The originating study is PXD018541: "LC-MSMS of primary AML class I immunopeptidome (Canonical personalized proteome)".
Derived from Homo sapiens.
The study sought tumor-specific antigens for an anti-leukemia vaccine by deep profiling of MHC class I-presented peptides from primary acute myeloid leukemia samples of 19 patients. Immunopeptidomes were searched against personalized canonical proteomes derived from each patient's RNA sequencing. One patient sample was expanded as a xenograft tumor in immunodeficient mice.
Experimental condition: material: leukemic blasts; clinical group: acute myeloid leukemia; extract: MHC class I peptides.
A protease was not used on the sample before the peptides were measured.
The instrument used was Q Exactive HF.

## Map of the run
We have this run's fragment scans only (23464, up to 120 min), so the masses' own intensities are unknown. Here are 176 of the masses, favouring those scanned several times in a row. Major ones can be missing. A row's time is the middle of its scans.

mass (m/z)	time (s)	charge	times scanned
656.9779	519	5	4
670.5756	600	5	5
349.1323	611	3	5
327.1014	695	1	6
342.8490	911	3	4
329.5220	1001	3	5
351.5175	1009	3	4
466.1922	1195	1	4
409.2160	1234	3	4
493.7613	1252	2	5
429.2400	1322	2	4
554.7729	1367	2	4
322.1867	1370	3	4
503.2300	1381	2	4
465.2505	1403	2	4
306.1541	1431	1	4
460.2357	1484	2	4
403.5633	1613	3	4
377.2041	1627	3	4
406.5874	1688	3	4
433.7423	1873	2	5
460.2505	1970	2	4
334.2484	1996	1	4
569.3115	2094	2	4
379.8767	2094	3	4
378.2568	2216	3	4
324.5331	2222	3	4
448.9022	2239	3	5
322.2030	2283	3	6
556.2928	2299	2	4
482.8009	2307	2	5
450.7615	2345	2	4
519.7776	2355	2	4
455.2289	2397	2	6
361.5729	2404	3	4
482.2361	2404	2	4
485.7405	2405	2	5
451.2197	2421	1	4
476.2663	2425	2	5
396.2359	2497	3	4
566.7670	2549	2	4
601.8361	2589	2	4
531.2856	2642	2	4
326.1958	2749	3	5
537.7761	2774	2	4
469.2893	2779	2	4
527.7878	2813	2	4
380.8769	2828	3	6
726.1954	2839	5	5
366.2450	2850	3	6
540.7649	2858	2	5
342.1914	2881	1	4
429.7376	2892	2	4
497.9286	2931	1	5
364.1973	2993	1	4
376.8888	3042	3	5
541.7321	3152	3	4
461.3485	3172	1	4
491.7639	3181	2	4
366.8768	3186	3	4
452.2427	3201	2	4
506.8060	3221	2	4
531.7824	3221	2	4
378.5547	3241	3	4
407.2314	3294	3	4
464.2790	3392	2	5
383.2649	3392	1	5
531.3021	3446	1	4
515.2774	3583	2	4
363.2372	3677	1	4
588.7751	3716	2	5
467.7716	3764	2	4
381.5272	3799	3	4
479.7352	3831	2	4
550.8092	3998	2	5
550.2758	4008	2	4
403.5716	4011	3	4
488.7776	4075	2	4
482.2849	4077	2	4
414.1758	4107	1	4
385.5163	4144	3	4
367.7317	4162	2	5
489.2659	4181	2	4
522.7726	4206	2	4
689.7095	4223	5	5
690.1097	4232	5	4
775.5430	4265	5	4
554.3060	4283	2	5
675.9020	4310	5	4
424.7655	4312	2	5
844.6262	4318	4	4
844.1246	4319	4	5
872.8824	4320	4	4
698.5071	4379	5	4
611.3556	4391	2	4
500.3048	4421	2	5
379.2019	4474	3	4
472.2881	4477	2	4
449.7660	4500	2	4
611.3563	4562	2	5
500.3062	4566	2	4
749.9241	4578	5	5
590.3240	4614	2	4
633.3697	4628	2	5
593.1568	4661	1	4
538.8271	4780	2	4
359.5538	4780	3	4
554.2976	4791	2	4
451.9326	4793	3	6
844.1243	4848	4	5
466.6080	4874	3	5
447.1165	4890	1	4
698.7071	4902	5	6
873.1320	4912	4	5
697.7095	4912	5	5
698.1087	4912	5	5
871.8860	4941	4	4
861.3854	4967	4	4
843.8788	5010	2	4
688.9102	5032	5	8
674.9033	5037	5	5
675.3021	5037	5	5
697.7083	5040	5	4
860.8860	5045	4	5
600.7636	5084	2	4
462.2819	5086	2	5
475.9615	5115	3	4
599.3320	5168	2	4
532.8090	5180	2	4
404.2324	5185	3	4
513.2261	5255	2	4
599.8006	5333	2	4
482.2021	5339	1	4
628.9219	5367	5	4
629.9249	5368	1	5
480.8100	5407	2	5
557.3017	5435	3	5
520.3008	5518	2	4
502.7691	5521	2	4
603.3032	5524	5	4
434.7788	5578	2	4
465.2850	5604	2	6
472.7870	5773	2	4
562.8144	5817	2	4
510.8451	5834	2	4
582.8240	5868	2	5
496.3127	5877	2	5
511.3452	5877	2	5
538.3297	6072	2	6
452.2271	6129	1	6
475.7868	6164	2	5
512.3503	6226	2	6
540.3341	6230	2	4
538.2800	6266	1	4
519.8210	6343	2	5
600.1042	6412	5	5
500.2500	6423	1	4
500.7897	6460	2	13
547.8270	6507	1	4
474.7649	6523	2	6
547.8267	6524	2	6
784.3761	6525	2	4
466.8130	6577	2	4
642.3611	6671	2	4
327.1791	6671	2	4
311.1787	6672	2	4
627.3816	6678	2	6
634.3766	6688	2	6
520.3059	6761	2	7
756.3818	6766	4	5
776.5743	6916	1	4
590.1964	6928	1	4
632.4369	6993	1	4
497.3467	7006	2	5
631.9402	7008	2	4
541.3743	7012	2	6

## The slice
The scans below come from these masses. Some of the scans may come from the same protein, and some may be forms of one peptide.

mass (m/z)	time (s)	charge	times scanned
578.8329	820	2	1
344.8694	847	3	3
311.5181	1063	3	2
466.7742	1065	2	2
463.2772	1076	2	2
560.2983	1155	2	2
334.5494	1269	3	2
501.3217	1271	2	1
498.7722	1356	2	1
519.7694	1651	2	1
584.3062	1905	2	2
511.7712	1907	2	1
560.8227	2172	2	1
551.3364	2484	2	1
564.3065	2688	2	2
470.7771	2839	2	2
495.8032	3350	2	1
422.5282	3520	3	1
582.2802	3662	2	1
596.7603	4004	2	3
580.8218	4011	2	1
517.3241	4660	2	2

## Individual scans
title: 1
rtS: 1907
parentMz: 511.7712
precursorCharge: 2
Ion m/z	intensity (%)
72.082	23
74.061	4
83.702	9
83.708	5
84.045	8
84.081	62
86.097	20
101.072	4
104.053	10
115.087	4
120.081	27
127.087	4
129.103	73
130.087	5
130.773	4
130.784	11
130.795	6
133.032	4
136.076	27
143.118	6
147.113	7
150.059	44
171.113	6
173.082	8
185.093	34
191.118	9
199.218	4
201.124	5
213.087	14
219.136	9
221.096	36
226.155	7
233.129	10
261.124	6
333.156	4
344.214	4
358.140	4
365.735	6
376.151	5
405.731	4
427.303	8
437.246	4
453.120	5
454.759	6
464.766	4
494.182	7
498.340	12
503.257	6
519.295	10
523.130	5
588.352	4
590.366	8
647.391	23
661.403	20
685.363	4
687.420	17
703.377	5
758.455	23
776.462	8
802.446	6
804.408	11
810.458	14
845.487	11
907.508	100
Peaks accounted for: {"y1": 150.06, "y2": 221.10, "y5": 519.30, "y6": 647.39, "y7": 810.46, "y7^2": 405.73, "y8": 907.51, "b2": 213.09, "b3": 376.15, "b6": 703.38, "b7": 802.45, "b8^2": 437.25, "b3-H2O": 358.14, "b6-H2O": 685.36, "a2": 185.09, "p-NH3^2": 503.26, "int AV-CO": 143.12, "int AV": 171.11, "int PY-CO": 233.13, "int PY": 261.12, "int KKAV": 427.30, "int PYKKA": 588.35, "int PYKKAV": 687.42, "imm(V)": 72.08, "imm(K-NH3)": 84.08, "imm(M)": 104.05, "imm(Y)": 136.08}
Ranked matches:
  DPYKKAVAM - 0.99
From: RNA-binding protein 14 (RBM14, Q96PK6)

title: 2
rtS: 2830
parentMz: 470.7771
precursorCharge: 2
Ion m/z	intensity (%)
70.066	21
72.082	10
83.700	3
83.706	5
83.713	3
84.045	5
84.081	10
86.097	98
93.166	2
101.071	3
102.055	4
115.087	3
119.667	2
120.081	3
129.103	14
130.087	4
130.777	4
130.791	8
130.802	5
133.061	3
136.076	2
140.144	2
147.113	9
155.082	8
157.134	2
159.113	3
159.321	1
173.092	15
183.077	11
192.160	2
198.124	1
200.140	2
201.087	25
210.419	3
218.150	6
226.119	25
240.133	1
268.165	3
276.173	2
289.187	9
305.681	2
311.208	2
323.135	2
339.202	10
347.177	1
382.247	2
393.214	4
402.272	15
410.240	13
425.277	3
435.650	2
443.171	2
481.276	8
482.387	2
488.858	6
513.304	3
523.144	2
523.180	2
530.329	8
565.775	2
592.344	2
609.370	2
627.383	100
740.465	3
Peaks accounted for: {"y1": 147.11, "y2": 218.15, "y3": 289.19, "y4": 402.27, "y5": 530.33, "y6": 627.38, "y7": 740.47, "b2": 201.09, "y1-H2O": 129.10, "y1-NH3": 130.09, "y2-H2O": 200.14, "y5-NH3": 513.30, "y6-NH3^2": 305.68, "b2-H2O": 183.08, "b4-H2O": 393.21, "a1": 102.06, "a2": 173.09, "int PQ-CO": 198.12, "int PQ": 226.12, "int LPQ": 339.20, "int ALPQ": 410.24, "int PQIAA": 481.28, "imm(P)": 70.07, "imm(E-H2O)": 84.05, "imm(K-NH3)": 84.08, "imm(L/I)": 86.10, "imm(Q)": 101.07}
Ranked matches:
  EALPQIAAK - 0.99
From: Flotillin-2 (FLOT2, Q14254)

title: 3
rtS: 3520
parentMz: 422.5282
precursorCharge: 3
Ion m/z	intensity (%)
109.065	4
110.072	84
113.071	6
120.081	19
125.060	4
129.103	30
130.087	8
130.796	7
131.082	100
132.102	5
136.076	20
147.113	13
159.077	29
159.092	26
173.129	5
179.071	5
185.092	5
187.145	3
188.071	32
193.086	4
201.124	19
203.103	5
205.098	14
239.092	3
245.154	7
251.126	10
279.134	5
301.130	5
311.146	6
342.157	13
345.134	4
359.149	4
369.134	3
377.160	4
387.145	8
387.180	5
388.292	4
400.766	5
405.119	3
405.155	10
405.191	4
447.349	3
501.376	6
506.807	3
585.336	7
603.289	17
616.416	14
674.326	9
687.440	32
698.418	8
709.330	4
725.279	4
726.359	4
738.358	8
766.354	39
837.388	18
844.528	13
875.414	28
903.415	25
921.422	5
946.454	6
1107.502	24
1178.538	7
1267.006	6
Peaks accounted for: {"y1": 205.10, "y2": 342.16, "y8": 1107.50, "y9": 1178.54, "b2": 159.08, "a2": 131.08, "int PRYEY": 709.33, "imm(H)": 110.07, "imm(Y)": 136.08, "imm(W)": 159.09}
Ranked matches:
  SAGPRYEYHW - 0.90
From: MOB kinase activator 1A (MOB1A, Q9H8S9)

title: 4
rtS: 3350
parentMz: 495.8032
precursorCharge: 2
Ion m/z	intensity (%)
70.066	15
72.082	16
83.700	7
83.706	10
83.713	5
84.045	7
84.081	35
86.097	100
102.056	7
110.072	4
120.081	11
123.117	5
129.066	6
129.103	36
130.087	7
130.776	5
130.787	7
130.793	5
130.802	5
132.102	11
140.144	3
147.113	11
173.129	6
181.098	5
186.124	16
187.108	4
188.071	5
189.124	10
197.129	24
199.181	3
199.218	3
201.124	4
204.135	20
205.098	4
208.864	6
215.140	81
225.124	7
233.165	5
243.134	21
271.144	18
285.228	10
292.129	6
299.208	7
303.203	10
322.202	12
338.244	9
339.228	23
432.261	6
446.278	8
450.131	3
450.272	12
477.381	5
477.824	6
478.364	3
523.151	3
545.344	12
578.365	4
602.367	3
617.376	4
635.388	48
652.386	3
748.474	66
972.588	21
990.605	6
Peaks accounted for: {"y1": 147.11, "y2": 204.14, "y3": 303.20, "y4": 450.27, "y5": 578.37, "y6": 635.39, "y7": 748.47, "b2": 243.13, "y1-H2O": 129.10, "y1-NH3": 130.09, "y2-H2O": 186.12, "y2-NH3": 187.11, "y4-H2O": 432.26, "b2-H2O": 225.12, "a1": 102.06, "a2": 215.14, "p": 990.61, "int LGK": 299.21, "int LGKF": 446.28, "imm(V)": 72.08, "imm(E-H2O)": 84.05, "imm(K-NH3)": 84.08, "imm(L/I)": 86.10, "imm(F)": 120.08}
Ranked matches:
  EILGKFVGK - 0.99
From: Small subunit processome component 20 homolog (UTP20, O75691)

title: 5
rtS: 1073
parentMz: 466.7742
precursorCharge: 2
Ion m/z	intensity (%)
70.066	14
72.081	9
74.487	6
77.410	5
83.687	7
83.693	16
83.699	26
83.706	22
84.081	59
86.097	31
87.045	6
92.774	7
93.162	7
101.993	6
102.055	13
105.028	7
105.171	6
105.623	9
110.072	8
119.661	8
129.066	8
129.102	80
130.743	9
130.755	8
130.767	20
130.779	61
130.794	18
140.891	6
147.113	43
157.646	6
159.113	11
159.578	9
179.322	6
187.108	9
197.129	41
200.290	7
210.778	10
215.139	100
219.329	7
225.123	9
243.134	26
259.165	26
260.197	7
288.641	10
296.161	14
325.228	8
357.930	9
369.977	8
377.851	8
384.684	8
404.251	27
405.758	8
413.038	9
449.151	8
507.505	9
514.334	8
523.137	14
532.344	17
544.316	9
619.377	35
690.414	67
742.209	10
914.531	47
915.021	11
Peaks accounted for: {"y1": 147.11, "y2": 260.20, "y4": 404.25, "y5": 532.34, "y6": 619.38, "y7": 690.41, "b2": 243.13, "y1-H2O": 129.10, "y5-H2O": 514.33, "b2-H2O": 225.12, "b3-H2O": 296.16, "a1": 102.06, "a2": 215.14, "imm(K-NH3)": 84.08, "imm(L/I)": 86.10}
Ranked matches:
  ELASKSGLK - 0.99
From: Adenylate kinase isoenzyme 6 (AK6, Q9Y3D8)

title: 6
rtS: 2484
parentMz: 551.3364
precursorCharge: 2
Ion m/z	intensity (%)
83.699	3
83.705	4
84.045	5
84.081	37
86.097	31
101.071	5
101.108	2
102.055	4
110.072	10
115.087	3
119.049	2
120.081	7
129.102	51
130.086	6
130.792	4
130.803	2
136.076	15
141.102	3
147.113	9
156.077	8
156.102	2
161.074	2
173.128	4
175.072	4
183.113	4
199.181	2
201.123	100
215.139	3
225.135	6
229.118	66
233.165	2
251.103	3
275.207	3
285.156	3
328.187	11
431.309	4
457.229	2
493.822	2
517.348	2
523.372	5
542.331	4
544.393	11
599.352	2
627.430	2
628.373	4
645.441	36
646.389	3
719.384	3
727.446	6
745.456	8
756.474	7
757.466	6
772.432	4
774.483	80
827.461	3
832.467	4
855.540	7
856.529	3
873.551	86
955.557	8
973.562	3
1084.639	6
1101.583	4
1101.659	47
Peaks accounted for: {"y1": 147.11, "y2": 275.21, "y3": 431.31, "y4": 544.39, "y5": 645.44, "y6": 774.48, "y7": 873.55, "y8^2": 493.82, "b2": 229.12, "b3": 328.19, "b4": 457.23, "b7": 827.46, "b8": 955.56, "y1-H2O": 129.10, "y1-NH3": 130.09, "y5-H2O": 627.43, "y6-H2O": 756.47, "y7-H2O": 855.54, "y7-NH3": 856.53, "a2": 201.12, "p-H2O^2": 542.33, "p": 1101.66, "int TL": 215.14, "imm(E-H2O)": 84.05, "imm(K-NH3)": 84.08, "imm(L/I)": 86.10, "imm(K)": 101.11, "imm(E)": 102.06}
Ranked matches:
  DIVETLRKK - 0.99
From: Myocyte-specific enhancer factor 2C (MEF2C, Q06413)

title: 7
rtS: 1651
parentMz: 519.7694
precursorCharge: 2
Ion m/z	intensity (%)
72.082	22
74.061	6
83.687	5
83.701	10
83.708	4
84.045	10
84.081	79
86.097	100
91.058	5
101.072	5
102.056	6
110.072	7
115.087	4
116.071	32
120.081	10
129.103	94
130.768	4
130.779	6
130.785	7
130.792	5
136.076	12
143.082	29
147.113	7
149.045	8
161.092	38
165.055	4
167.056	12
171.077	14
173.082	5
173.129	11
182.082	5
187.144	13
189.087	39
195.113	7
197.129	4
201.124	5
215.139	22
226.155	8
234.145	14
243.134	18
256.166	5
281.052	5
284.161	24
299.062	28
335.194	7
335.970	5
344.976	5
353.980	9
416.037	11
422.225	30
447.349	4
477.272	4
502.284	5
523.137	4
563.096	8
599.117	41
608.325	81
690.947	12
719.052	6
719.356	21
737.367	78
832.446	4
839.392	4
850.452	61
Peaks accounted for: {"y1": 147.11, "y2": 234.15, "y3": 335.19, "y4": 422.23, "y6": 608.33, "y7": 737.37, "y8": 850.45, "b2": 189.09, "y1-H2O": 129.10, "y7-H2O": 719.36, "y8-H2O": 832.45, "b2-H2O": 171.08, "b3-H2O": 284.16, "a2": 161.09, "int TL-CO": 187.14, "int TL-H2O": 197.13, "int TL": 215.14, "int LE": 243.13, "imm(V)": 72.08, "imm(T)": 74.06, "imm(E-H2O)": 84.05, "imm(K-NH3)": 84.08, "imm(L/I)": 86.10, "imm(E)": 102.06}
Ranked matches:
  STLESVSTSK - 0.99
From: E3 UFM1-protein ligase 1 (UFL1, O94874)

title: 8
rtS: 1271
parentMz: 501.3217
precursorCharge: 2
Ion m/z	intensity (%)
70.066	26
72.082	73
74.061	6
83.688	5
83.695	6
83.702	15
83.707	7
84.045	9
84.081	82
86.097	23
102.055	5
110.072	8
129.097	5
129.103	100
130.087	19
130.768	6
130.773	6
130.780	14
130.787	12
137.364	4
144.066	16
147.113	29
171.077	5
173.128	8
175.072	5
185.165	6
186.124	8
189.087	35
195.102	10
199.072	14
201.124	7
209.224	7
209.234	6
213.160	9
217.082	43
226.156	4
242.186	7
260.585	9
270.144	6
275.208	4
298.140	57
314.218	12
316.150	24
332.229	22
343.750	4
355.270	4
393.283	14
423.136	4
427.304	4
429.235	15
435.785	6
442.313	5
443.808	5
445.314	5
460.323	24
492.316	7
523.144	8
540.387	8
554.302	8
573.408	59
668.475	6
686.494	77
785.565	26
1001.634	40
Peaks accounted for: {"y1": 147.11, "y2": 275.21, "y3": 332.23, "y4": 460.32, "y5": 573.41, "y6": 686.49, "y6^2": 343.75, "y7": 785.57, "y7^2": 393.28, "y8^2": 443.81, "b2": 217.08, "b3": 316.15, "b4": 429.24, "y1-H2O": 129.10, "y1-NH3": 130.09, "y3-H2O": 314.22, "y4-H2O": 442.31, "b2-H2O": 199.07, "b3-H2O": 298.14, "a2": 189.09, "p-H2O^2": 492.32, "p": 1001.63, "int TV-CO": 173.13, "int VL-CO": 185.17, "int KG": 186.12, "int TV": 201.12, "int VL": 213.16, "int LK": 242.19, "int LLK": 355.27, "int LKGK": 427.30, "imm(V)": 72.08, "imm(T)": 74.06, "imm(K-NH3)": 84.08, "imm(L/I)": 86.10}
Ranked matches:
  DTVLLKGKK - 0.99
From: Transitional endoplasmic reticulum ATPase (VCP, P55072)

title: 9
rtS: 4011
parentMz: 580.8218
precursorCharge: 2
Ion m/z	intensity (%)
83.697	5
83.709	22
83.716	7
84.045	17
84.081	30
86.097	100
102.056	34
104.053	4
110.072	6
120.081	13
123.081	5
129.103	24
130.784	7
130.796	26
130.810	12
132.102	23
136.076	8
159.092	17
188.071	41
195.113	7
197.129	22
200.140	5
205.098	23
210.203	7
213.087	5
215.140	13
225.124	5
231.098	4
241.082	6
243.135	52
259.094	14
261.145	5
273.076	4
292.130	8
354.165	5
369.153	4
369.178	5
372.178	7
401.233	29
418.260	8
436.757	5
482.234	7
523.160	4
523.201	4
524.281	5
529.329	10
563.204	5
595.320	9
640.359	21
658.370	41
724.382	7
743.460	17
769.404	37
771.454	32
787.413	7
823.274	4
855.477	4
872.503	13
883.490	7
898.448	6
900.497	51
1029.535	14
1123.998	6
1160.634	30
Peaks accounted for: {"y1": 132.10, "y2": 261.15, "b3": 401.23, "b4": 529.33, "b5": 658.37, "b6": 771.45, "b7": 900.50, "b8": 1029.54, "y2-H2O": 243.14, "y3-H2O": 372.18, "b5-H2O": 640.36, "a6": 743.46, "a7": 872.50, "p": 1160.63, "imm(E-H2O)": 84.05, "imm(K-NH3)": 84.08, "imm(L/I)": 86.10, "imm(E)": 102.06, "imm(M)": 104.05}
Ranked matches:
  RLMKELEEI - 0.99
From: Ubiquitin-conjugating enzyme E2 L3 (UBE2L3, P68036) (or a close relative)

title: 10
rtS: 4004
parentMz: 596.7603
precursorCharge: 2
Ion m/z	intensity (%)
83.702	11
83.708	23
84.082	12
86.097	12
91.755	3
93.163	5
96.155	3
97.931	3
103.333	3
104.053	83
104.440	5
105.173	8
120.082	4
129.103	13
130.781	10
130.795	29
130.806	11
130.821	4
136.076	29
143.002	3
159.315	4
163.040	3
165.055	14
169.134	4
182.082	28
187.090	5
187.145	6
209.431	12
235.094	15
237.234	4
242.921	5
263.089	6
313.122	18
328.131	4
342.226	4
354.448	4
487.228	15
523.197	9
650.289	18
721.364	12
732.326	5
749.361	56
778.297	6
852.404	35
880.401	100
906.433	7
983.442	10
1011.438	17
Peaks accounted for: {"y1": 182.08, "y2": 313.12, "b4": 487.23, "b5": 650.29, "b6": 749.36, "b7": 880.40, "b8": 1011.44, "b6-NH3": 732.33, "a6": 721.36, "a7": 852.40, "a8": 983.44, "int MM-CO": 235.09, "int MM": 263.09, "imm(M)": 104.05, "imm(Y)": 136.08}
Ranked matches:
  TRNDYVMMY - 0.99
From: Exportin-6 (XPO6, Q96QU8)

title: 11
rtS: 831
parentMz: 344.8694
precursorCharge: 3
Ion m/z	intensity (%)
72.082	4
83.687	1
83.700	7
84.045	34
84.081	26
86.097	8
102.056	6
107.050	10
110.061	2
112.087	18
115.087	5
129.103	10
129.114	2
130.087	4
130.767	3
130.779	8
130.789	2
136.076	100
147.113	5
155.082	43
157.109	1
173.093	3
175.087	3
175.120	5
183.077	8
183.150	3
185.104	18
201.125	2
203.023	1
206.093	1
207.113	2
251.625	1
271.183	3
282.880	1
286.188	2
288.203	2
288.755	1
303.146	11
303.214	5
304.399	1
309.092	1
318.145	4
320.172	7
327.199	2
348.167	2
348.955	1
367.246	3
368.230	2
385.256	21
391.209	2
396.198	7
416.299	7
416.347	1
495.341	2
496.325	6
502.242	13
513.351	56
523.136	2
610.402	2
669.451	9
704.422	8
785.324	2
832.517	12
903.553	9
Peaks accounted for: {"y1": 147.11, "y2": 303.21, "y3": 416.30, "y4": 513.35, "y5": 669.45, "y6": 832.52, "y7": 903.55, "y1-H2O": 129.10, "y1-NH3": 130.09, "y2-NH3": 286.19, "y4-H2O": 495.34, "y4-NH3": 496.33, "b2-H2O": 183.08, "b4-H2O": 502.24, "b4-H2O^2": 251.63, "a1": 102.06, "a2": 173.09, "int YR": 320.17, "int RPI": 367.25, "int AYR": 391.21, "imm(E-H2O)": 84.05, "imm(K-NH3)": 84.08, "imm(L/I)": 86.10, "imm(R-NH3)": 112.09, "imm(R)": 129.11, "imm(Y)": 136.08}
Ranked matches:
  EAYRPIRK - 0.99
From: Transitional endoplasmic reticulum ATPase (VCP, P55072)

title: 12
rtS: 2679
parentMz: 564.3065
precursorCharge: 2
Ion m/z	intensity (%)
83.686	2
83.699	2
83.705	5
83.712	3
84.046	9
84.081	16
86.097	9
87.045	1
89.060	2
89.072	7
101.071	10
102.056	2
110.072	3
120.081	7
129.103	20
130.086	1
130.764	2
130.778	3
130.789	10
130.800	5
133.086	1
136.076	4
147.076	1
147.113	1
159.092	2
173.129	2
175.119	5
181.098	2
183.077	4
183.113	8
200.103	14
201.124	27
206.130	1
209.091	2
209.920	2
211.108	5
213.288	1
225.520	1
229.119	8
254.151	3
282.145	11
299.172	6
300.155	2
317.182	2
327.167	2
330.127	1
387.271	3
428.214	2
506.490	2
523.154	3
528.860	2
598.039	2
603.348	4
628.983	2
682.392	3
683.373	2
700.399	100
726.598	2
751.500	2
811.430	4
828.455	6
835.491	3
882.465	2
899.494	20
Peaks accounted for: {"y1": 175.12, "y3": 387.27, "y5": 603.35, "y6": 700.40, "y7": 828.46, "y8": 899.49, "b2": 229.12, "b3": 300.16, "b4": 428.21, "y6-H2O": 682.39, "y6-NH3": 683.37, "y7-NH3": 811.43, "y8-NH3": 882.47, "b2-H2O": 211.11, "b3-H2O": 282.15, "a1": 102.06, "a2": 201.12, "int AQ": 200.10, "int VAQ": 299.17, "imm(E-H2O)": 84.05, "imm(L/I)": 86.10, "imm(Q)": 101.07}
Ranked matches:
  EVAQPSEVLR - 0.99
From: ETS-related transcription factor Elf-1 (ELF1, P32519)

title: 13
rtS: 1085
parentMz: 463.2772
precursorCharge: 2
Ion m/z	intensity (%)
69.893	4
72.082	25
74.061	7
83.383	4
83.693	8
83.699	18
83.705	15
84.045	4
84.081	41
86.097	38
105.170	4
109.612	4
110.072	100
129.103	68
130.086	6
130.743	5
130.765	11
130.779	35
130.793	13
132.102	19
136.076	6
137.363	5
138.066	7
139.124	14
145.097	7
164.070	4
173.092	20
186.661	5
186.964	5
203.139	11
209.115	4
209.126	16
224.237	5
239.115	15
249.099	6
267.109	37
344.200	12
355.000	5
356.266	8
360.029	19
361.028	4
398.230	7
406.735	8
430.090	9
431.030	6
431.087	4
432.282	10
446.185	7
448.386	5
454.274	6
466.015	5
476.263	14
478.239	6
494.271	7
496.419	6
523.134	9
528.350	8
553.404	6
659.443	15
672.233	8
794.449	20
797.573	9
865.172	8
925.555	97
Peaks accounted for: {"y1": 132.10, "y2": 203.14, "y4": 432.28, "y6": 659.44, "b2": 267.11, "b4": 494.27, "b7": 794.45, "b2-H2O": 249.10, "b4-H2O": 476.26, "a2": 239.12, "p-H2O^2": 454.27, "int KVK": 356.27, "imm(V)": 72.08, "imm(T)": 74.06, "imm(E-H2O)": 84.05, "imm(K-NH3)": 84.08, "imm(L/I)": 86.10, "imm(H)": 110.07}
Ranked matches:
  HEKVKTAL - 0.85
  anything else - 0.15
From: Calcitonin gene-related peptide type 1 receptor (CALCRL, Q16602)

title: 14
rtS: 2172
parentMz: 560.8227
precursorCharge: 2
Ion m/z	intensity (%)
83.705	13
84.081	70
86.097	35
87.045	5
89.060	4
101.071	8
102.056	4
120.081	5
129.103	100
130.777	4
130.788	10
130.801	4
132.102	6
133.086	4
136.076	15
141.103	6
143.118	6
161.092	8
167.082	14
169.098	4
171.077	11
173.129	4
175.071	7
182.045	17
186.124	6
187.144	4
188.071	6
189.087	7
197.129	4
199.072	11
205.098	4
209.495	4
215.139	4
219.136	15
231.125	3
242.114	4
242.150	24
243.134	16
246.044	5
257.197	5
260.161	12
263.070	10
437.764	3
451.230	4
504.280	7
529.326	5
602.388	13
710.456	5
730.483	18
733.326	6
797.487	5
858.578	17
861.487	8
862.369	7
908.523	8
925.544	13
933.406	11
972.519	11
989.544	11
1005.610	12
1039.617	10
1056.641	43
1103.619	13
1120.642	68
Peaks accounted for: {"y1": 132.10, "y2": 260.16, "y5": 602.39, "y6": 730.48, "y7": 858.58, "y8": 1005.61, "b2": 263.07, "b7": 861.49, "b8": 989.54, "y2-H2O": 242.15, "y2-NH3": 243.13, "b2-CH4SO": 199.07, "b7-CH4SO": 797.49, "b8-CH4SO": 925.54, "b8-NH3": 972.52, "p": 1120.64, "imm(K-NH3)": 84.08, "imm(L/I)": 86.10, "imm(Q)": 101.07}
Ranked matches:
  DM(ox)KKKTLQL - 0.99
From: Dedicator of cytokinesis protein 8 (DOCK8, Q8NF50)

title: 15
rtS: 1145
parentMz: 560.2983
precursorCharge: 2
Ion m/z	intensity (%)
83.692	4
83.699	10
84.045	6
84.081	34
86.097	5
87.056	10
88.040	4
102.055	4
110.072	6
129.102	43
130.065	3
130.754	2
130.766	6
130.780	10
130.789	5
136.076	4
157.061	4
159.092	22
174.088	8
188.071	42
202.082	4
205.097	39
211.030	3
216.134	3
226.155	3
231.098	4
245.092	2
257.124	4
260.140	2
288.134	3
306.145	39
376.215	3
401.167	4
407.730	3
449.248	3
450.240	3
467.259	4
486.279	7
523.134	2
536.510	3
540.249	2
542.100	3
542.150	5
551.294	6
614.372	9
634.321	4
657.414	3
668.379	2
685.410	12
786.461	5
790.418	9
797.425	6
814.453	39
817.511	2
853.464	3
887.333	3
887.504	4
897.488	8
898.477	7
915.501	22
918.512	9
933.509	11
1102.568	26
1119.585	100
Peaks accounted for: {"y1": 205.10, "y2": 306.15, "y5": 634.32, "y6": 790.42, "y7": 918.51, "b2": 202.08, "b4": 486.28, "b5": 614.37, "b6": 685.41, "b7": 814.45, "b7^2": 407.73, "b8": 915.50, "y2-H2O": 288.13, "b6-NH3": 668.38, "b7-NH3": 797.43, "b8-H2O": 897.49, "b8-NH3": 898.48, "b8-H2O^2": 449.25, "a1": 87.06, "a2": 174.09, "a6": 657.41, "a7": 786.46, "a8": 887.50, "p-H2O^2": 551.29, "p": 1119.59, "int SK": 216.13, "int ET": 231.10, "imm(E-H2O)": 84.05, "imm(K-NH3)": 84.08, "imm(E)": 102.06, "imm(W)": 159.09}
Ranked matches:
  NSKRKAETW - 0.99
From: Serine/threonine-protein kinase 38-like (STK38L, Q9Y2H1) (or a close relative)

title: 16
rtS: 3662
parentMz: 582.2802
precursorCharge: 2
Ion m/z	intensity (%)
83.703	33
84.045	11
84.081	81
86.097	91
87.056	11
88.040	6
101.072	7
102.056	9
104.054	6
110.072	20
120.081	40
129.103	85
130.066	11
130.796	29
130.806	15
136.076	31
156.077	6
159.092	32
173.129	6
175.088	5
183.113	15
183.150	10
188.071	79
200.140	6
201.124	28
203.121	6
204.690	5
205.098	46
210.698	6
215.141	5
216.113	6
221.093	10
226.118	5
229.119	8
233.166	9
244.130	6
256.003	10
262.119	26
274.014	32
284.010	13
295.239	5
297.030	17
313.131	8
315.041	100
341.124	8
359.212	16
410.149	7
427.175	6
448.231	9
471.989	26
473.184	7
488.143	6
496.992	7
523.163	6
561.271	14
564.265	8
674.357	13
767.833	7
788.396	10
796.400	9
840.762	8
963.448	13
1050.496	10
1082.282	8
Peaks accounted for: {"y1": 205.10, "y2": 262.12, "b3": 359.21, "b5": 561.27, "b6": 674.36, "b7": 788.40, "y4-NH3": 473.18, "imm(K-NH3)": 84.08, "imm(L/I)": 86.10, "imm(N)": 87.06, "imm(D)": 88.04, "imm(M)": 104.05, "imm(W)": 159.09}
Ranked matches:
  KMVSDINNGW - 0.99
From: Alpha-actinin-4 (ACTN4, O43707)

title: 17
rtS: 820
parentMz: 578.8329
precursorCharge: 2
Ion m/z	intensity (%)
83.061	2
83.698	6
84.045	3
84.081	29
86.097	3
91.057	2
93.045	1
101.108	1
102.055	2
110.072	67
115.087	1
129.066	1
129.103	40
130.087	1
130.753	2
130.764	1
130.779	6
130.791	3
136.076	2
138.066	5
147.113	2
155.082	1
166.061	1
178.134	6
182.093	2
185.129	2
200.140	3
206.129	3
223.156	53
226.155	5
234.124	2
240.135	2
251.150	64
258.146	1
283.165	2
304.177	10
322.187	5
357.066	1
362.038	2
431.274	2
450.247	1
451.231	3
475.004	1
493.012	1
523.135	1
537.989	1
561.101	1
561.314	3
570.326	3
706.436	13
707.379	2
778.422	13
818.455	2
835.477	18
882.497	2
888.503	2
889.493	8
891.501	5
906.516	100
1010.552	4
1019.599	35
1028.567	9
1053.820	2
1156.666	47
Peaks accounted for: {"y1": 147.11, "y3": 431.27, "y5": 706.44, "y6": 835.48, "y7": 906.52, "y8": 1019.60, "b2": 251.15, "b3": 322.19, "b4": 451.23, "b7": 882.50, "b8": 1010.55, "y1-H2O": 129.10, "y1-NH3": 130.09, "y2-NH3": 258.15, "y6-NH3": 818.46, "y7-H2O": 888.50, "y7-NH3": 889.49, "b3-H2O": 304.18, "b5-H2O": 561.31, "a2": 223.16, "p-NH3^2": 570.33, "p": 1156.67, "int LA": 185.13, "imm(E-H2O)": 84.05, "imm(K-NH3)": 84.08, "imm(L/I)": 86.10, "imm(K)": 101.11, "imm(E)": 102.06, "imm(H)": 110.07}
Ranked matches:
  HLAEKFRQK - 0.99
From: Alpha-actinin-4 (ACTN4, O43707) (or a close relative)

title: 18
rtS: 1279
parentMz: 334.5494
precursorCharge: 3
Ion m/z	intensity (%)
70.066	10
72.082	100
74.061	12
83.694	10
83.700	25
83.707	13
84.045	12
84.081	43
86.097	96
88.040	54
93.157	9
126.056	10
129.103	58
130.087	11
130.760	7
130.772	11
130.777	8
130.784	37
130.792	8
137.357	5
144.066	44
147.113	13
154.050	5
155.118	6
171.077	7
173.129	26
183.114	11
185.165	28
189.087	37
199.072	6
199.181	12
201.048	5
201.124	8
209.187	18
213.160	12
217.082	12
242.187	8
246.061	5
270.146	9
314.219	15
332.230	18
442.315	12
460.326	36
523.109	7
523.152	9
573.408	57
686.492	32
The same neutral mass as scan 8, at another charge and at about the same time. Recurring here: that scan's b2, y1, y3, y4, y5 and y6.
Peaks accounted for: {"y1": 147.11, "y1^2": 74.06, "y3": 332.23, "y4": 460.33, "y5": 573.41, "y6": 686.49, "b2": 217.08, "y1-H2O": 129.10, "y1-NH3": 130.09, "y3-H2O": 314.22, "y4-H2O": 442.32, "b2-H2O": 199.07, "a1": 88.04, "a2": 189.09, "int TV-CO": 173.13, "int TV-H2O": 183.11, "int VL-CO": 185.17, "int TV": 201.12, "int VL": 213.16, "int LK": 242.19, "imm(V)": 72.08, "imm(K-NH3)": 84.08, "imm(L/I)": 86.10}
Ranked matches:
  DTVLLKGKK - 0.99
From: Transitional endoplasmic reticulum ATPase (VCP, P55072)

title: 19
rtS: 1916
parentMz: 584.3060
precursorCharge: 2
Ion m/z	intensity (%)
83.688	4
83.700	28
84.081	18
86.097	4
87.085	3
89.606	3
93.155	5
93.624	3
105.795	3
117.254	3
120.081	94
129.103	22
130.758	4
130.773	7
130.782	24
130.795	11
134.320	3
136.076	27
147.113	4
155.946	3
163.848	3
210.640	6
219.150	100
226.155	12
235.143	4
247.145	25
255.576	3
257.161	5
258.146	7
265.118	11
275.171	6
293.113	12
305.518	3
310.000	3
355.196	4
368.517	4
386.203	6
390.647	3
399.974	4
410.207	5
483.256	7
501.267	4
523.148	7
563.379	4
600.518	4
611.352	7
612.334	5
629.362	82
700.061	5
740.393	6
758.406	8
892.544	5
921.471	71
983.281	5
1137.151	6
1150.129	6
Peaks accounted for: {"y1": 147.11, "y2": 275.17, "y5": 629.36, "y6": 758.41, "y7": 921.47, "b2": 247.15, "b3": 410.21, "y1-H2O": 129.10, "y2-H2O": 257.16, "y2-NH3": 258.15, "y3-H2O": 386.20, "y5-H2O": 611.35, "y5-NH3": 612.33, "y6-H2O": 740.39, "a2": 219.15, "int PK": 226.16, "int YE-CO": 265.12, "int YE": 293.11, "int EPK": 355.20, "int PKEQ": 483.26, "imm(K-NH3)": 84.08, "imm(F)": 120.08, "imm(Y)": 136.08}
Ranked matches:
  FVYEPKEQK - 0.99
From: Gamma-interferon-inducible protein 16 (IFI16, Q16666)

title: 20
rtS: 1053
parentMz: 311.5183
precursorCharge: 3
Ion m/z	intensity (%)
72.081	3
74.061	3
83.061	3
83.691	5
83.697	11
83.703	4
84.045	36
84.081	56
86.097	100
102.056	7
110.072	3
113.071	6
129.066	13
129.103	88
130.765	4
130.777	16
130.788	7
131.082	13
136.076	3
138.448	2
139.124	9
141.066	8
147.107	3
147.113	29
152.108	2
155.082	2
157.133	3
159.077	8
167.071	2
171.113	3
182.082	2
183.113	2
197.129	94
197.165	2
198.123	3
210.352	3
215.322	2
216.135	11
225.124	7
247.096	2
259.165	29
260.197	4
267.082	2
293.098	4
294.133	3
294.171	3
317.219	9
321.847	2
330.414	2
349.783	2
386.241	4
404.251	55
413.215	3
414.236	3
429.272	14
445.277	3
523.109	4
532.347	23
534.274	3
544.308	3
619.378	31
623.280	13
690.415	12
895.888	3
The same neutral mass as scan 5, at another charge and at about the same time. Recurring here: that scan's y1, y2, y4, y5, y6 and y7.
Peaks accounted for: {"y1": 147.11, "y1^2": 74.06, "y2": 260.20, "y3": 317.22, "y4": 404.25, "y5": 532.35, "y6": 619.38, "y7": 690.42, "y1-H2O": 129.10, "y4-H2O": 386.24, "b2-H2O": 225.12, "a1": 102.06, "imm(E-H2O)": 84.05, "imm(K-NH3)": 84.08, "imm(L/I)": 86.10}
Ranked matches:
  ELASKSGLK - 0.99
From: Adenylate kinase isoenzyme 6 (AK6, Q9Y3D8)

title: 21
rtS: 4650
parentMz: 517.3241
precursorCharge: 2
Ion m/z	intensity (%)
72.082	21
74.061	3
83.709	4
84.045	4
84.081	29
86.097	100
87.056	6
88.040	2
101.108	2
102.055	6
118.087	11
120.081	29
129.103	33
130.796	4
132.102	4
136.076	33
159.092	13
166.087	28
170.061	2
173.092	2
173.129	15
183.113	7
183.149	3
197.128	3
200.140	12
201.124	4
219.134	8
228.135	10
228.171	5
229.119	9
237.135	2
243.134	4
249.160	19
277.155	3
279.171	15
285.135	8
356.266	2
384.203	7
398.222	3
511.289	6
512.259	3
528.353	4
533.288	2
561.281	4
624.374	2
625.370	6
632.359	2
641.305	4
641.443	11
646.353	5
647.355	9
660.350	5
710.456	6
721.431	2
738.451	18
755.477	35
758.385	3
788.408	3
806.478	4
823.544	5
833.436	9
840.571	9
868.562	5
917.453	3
Peaks accounted for: {"y1": 166.09, "y2": 279.17, "y7": 806.48, "b2": 228.17, "b3": 356.27, "b5": 528.35, "b7": 755.48, "b8": 868.56, "b7-NH3": 738.45, "a1": 101.11, "a8": 840.57, "int TA": 173.09, "int LN-CO": 200.14, "int LN": 228.14, "imm(V)": 72.08, "imm(T)": 74.06, "imm(K-NH3)": 84.08, "imm(L/I)": 86.10, "imm(N)": 87.06, "imm(F)": 120.08}
Ranked matches:
  KVKTALNLF - 0.99
From: Calcitonin gene-related peptide type 1 receptor (CALCRL, Q16602)

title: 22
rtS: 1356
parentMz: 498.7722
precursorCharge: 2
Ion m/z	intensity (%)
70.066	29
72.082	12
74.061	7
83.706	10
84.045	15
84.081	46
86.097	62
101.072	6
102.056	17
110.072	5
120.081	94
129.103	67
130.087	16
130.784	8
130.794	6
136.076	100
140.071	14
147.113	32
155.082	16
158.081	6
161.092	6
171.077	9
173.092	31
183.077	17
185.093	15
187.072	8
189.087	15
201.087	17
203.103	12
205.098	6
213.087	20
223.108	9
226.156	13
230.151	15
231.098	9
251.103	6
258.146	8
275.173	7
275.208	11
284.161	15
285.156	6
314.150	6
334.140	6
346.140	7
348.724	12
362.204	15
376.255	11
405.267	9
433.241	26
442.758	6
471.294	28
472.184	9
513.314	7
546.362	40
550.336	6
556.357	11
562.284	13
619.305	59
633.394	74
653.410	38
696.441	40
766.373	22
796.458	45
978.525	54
Peaks accounted for: {"y1": 147.11, "y2": 275.21, "y3": 376.26, "y5": 546.36, "y6": 633.39, "y7": 796.46, "b2": 201.09, "y1-H2O": 129.10, "y1-NH3": 130.09, "b2-H2O": 183.08, "b3-H2O": 346.14, "a1": 102.06, "a2": 173.09, "int SGL": 258.15, "imm(T)": 74.06, "imm(E-H2O)": 84.05, "imm(K-NH3)": 84.08, "imm(L/I)": 86.10, "imm(Y)": 136.08}
Ranked matches:
  EAYSGLTKK - 0.99
From: ATP-dependent RNA helicase A (DHX9, Q08211)

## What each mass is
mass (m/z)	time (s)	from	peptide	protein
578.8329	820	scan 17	HLAEKFRQK	ACTN4 (or a close relative)
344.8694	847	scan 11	EAYRPIRK	VCP
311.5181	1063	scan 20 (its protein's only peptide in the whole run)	ELASKSGLK	AK6 (rests on one peptide)
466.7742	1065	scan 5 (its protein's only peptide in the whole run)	ELASKSGLK	AK6 (rests on one peptide)
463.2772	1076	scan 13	HEKVKTAL	CALCRL
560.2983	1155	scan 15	NSKRKAETW	STK38L (or a close relative)
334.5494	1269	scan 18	DTVLLKGKK	VCP
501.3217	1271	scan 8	DTVLLKGKK	VCP
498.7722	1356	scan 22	EAYSGLTKK	DHX9
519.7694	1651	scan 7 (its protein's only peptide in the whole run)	STLESVSTSK	UFL1 (rests on one peptide)
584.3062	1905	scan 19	FVYEPKEQK	IFI16
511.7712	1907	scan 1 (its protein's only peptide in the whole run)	DPYKKAVAM	RBM14 (rests on one peptide)
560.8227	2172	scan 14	DM(ox)KKKTLQL	DOCK8
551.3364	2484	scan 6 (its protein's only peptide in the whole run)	DIVETLRKK	MEF2C (rests on one peptide)
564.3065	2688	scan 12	EVAQPSEVLR	ELF1
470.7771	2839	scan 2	EALPQIAAK	FLOT2
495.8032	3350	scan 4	EILGKFVGK	UTP20
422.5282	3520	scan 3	SAGPRYEYHW	MOB1A
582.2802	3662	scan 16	KMVSDINNGW	ACTN4
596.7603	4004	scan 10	TRNDYVMMY	XPO6
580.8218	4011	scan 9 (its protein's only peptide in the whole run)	RLMKELEEI	UBE2L3 (or a close relative) (rests on one peptide)
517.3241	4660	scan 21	KVKTALNLF	CALCRL

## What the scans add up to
- Scans 8, 11 and 18: 2 peptides of Transitional endoplasmic reticulum ATPase (VCP, P55072). These scans cover residues 55-63 and 141-148 of its 806 residues.
- Scans 13 and 21: 2 peptides of Calcitonin gene-related peptide type 1 receptor (CALCRL, Q16602). These scans cover residues 132-142 of its 461 residues.
- Scans 16 and 17: 2 peptides of Alpha-actinin-4 (ACTN4, O43707). These scans cover residues 378-387 and 413-421 of its 911 residues. 1 of the peptides could also come from a close relative.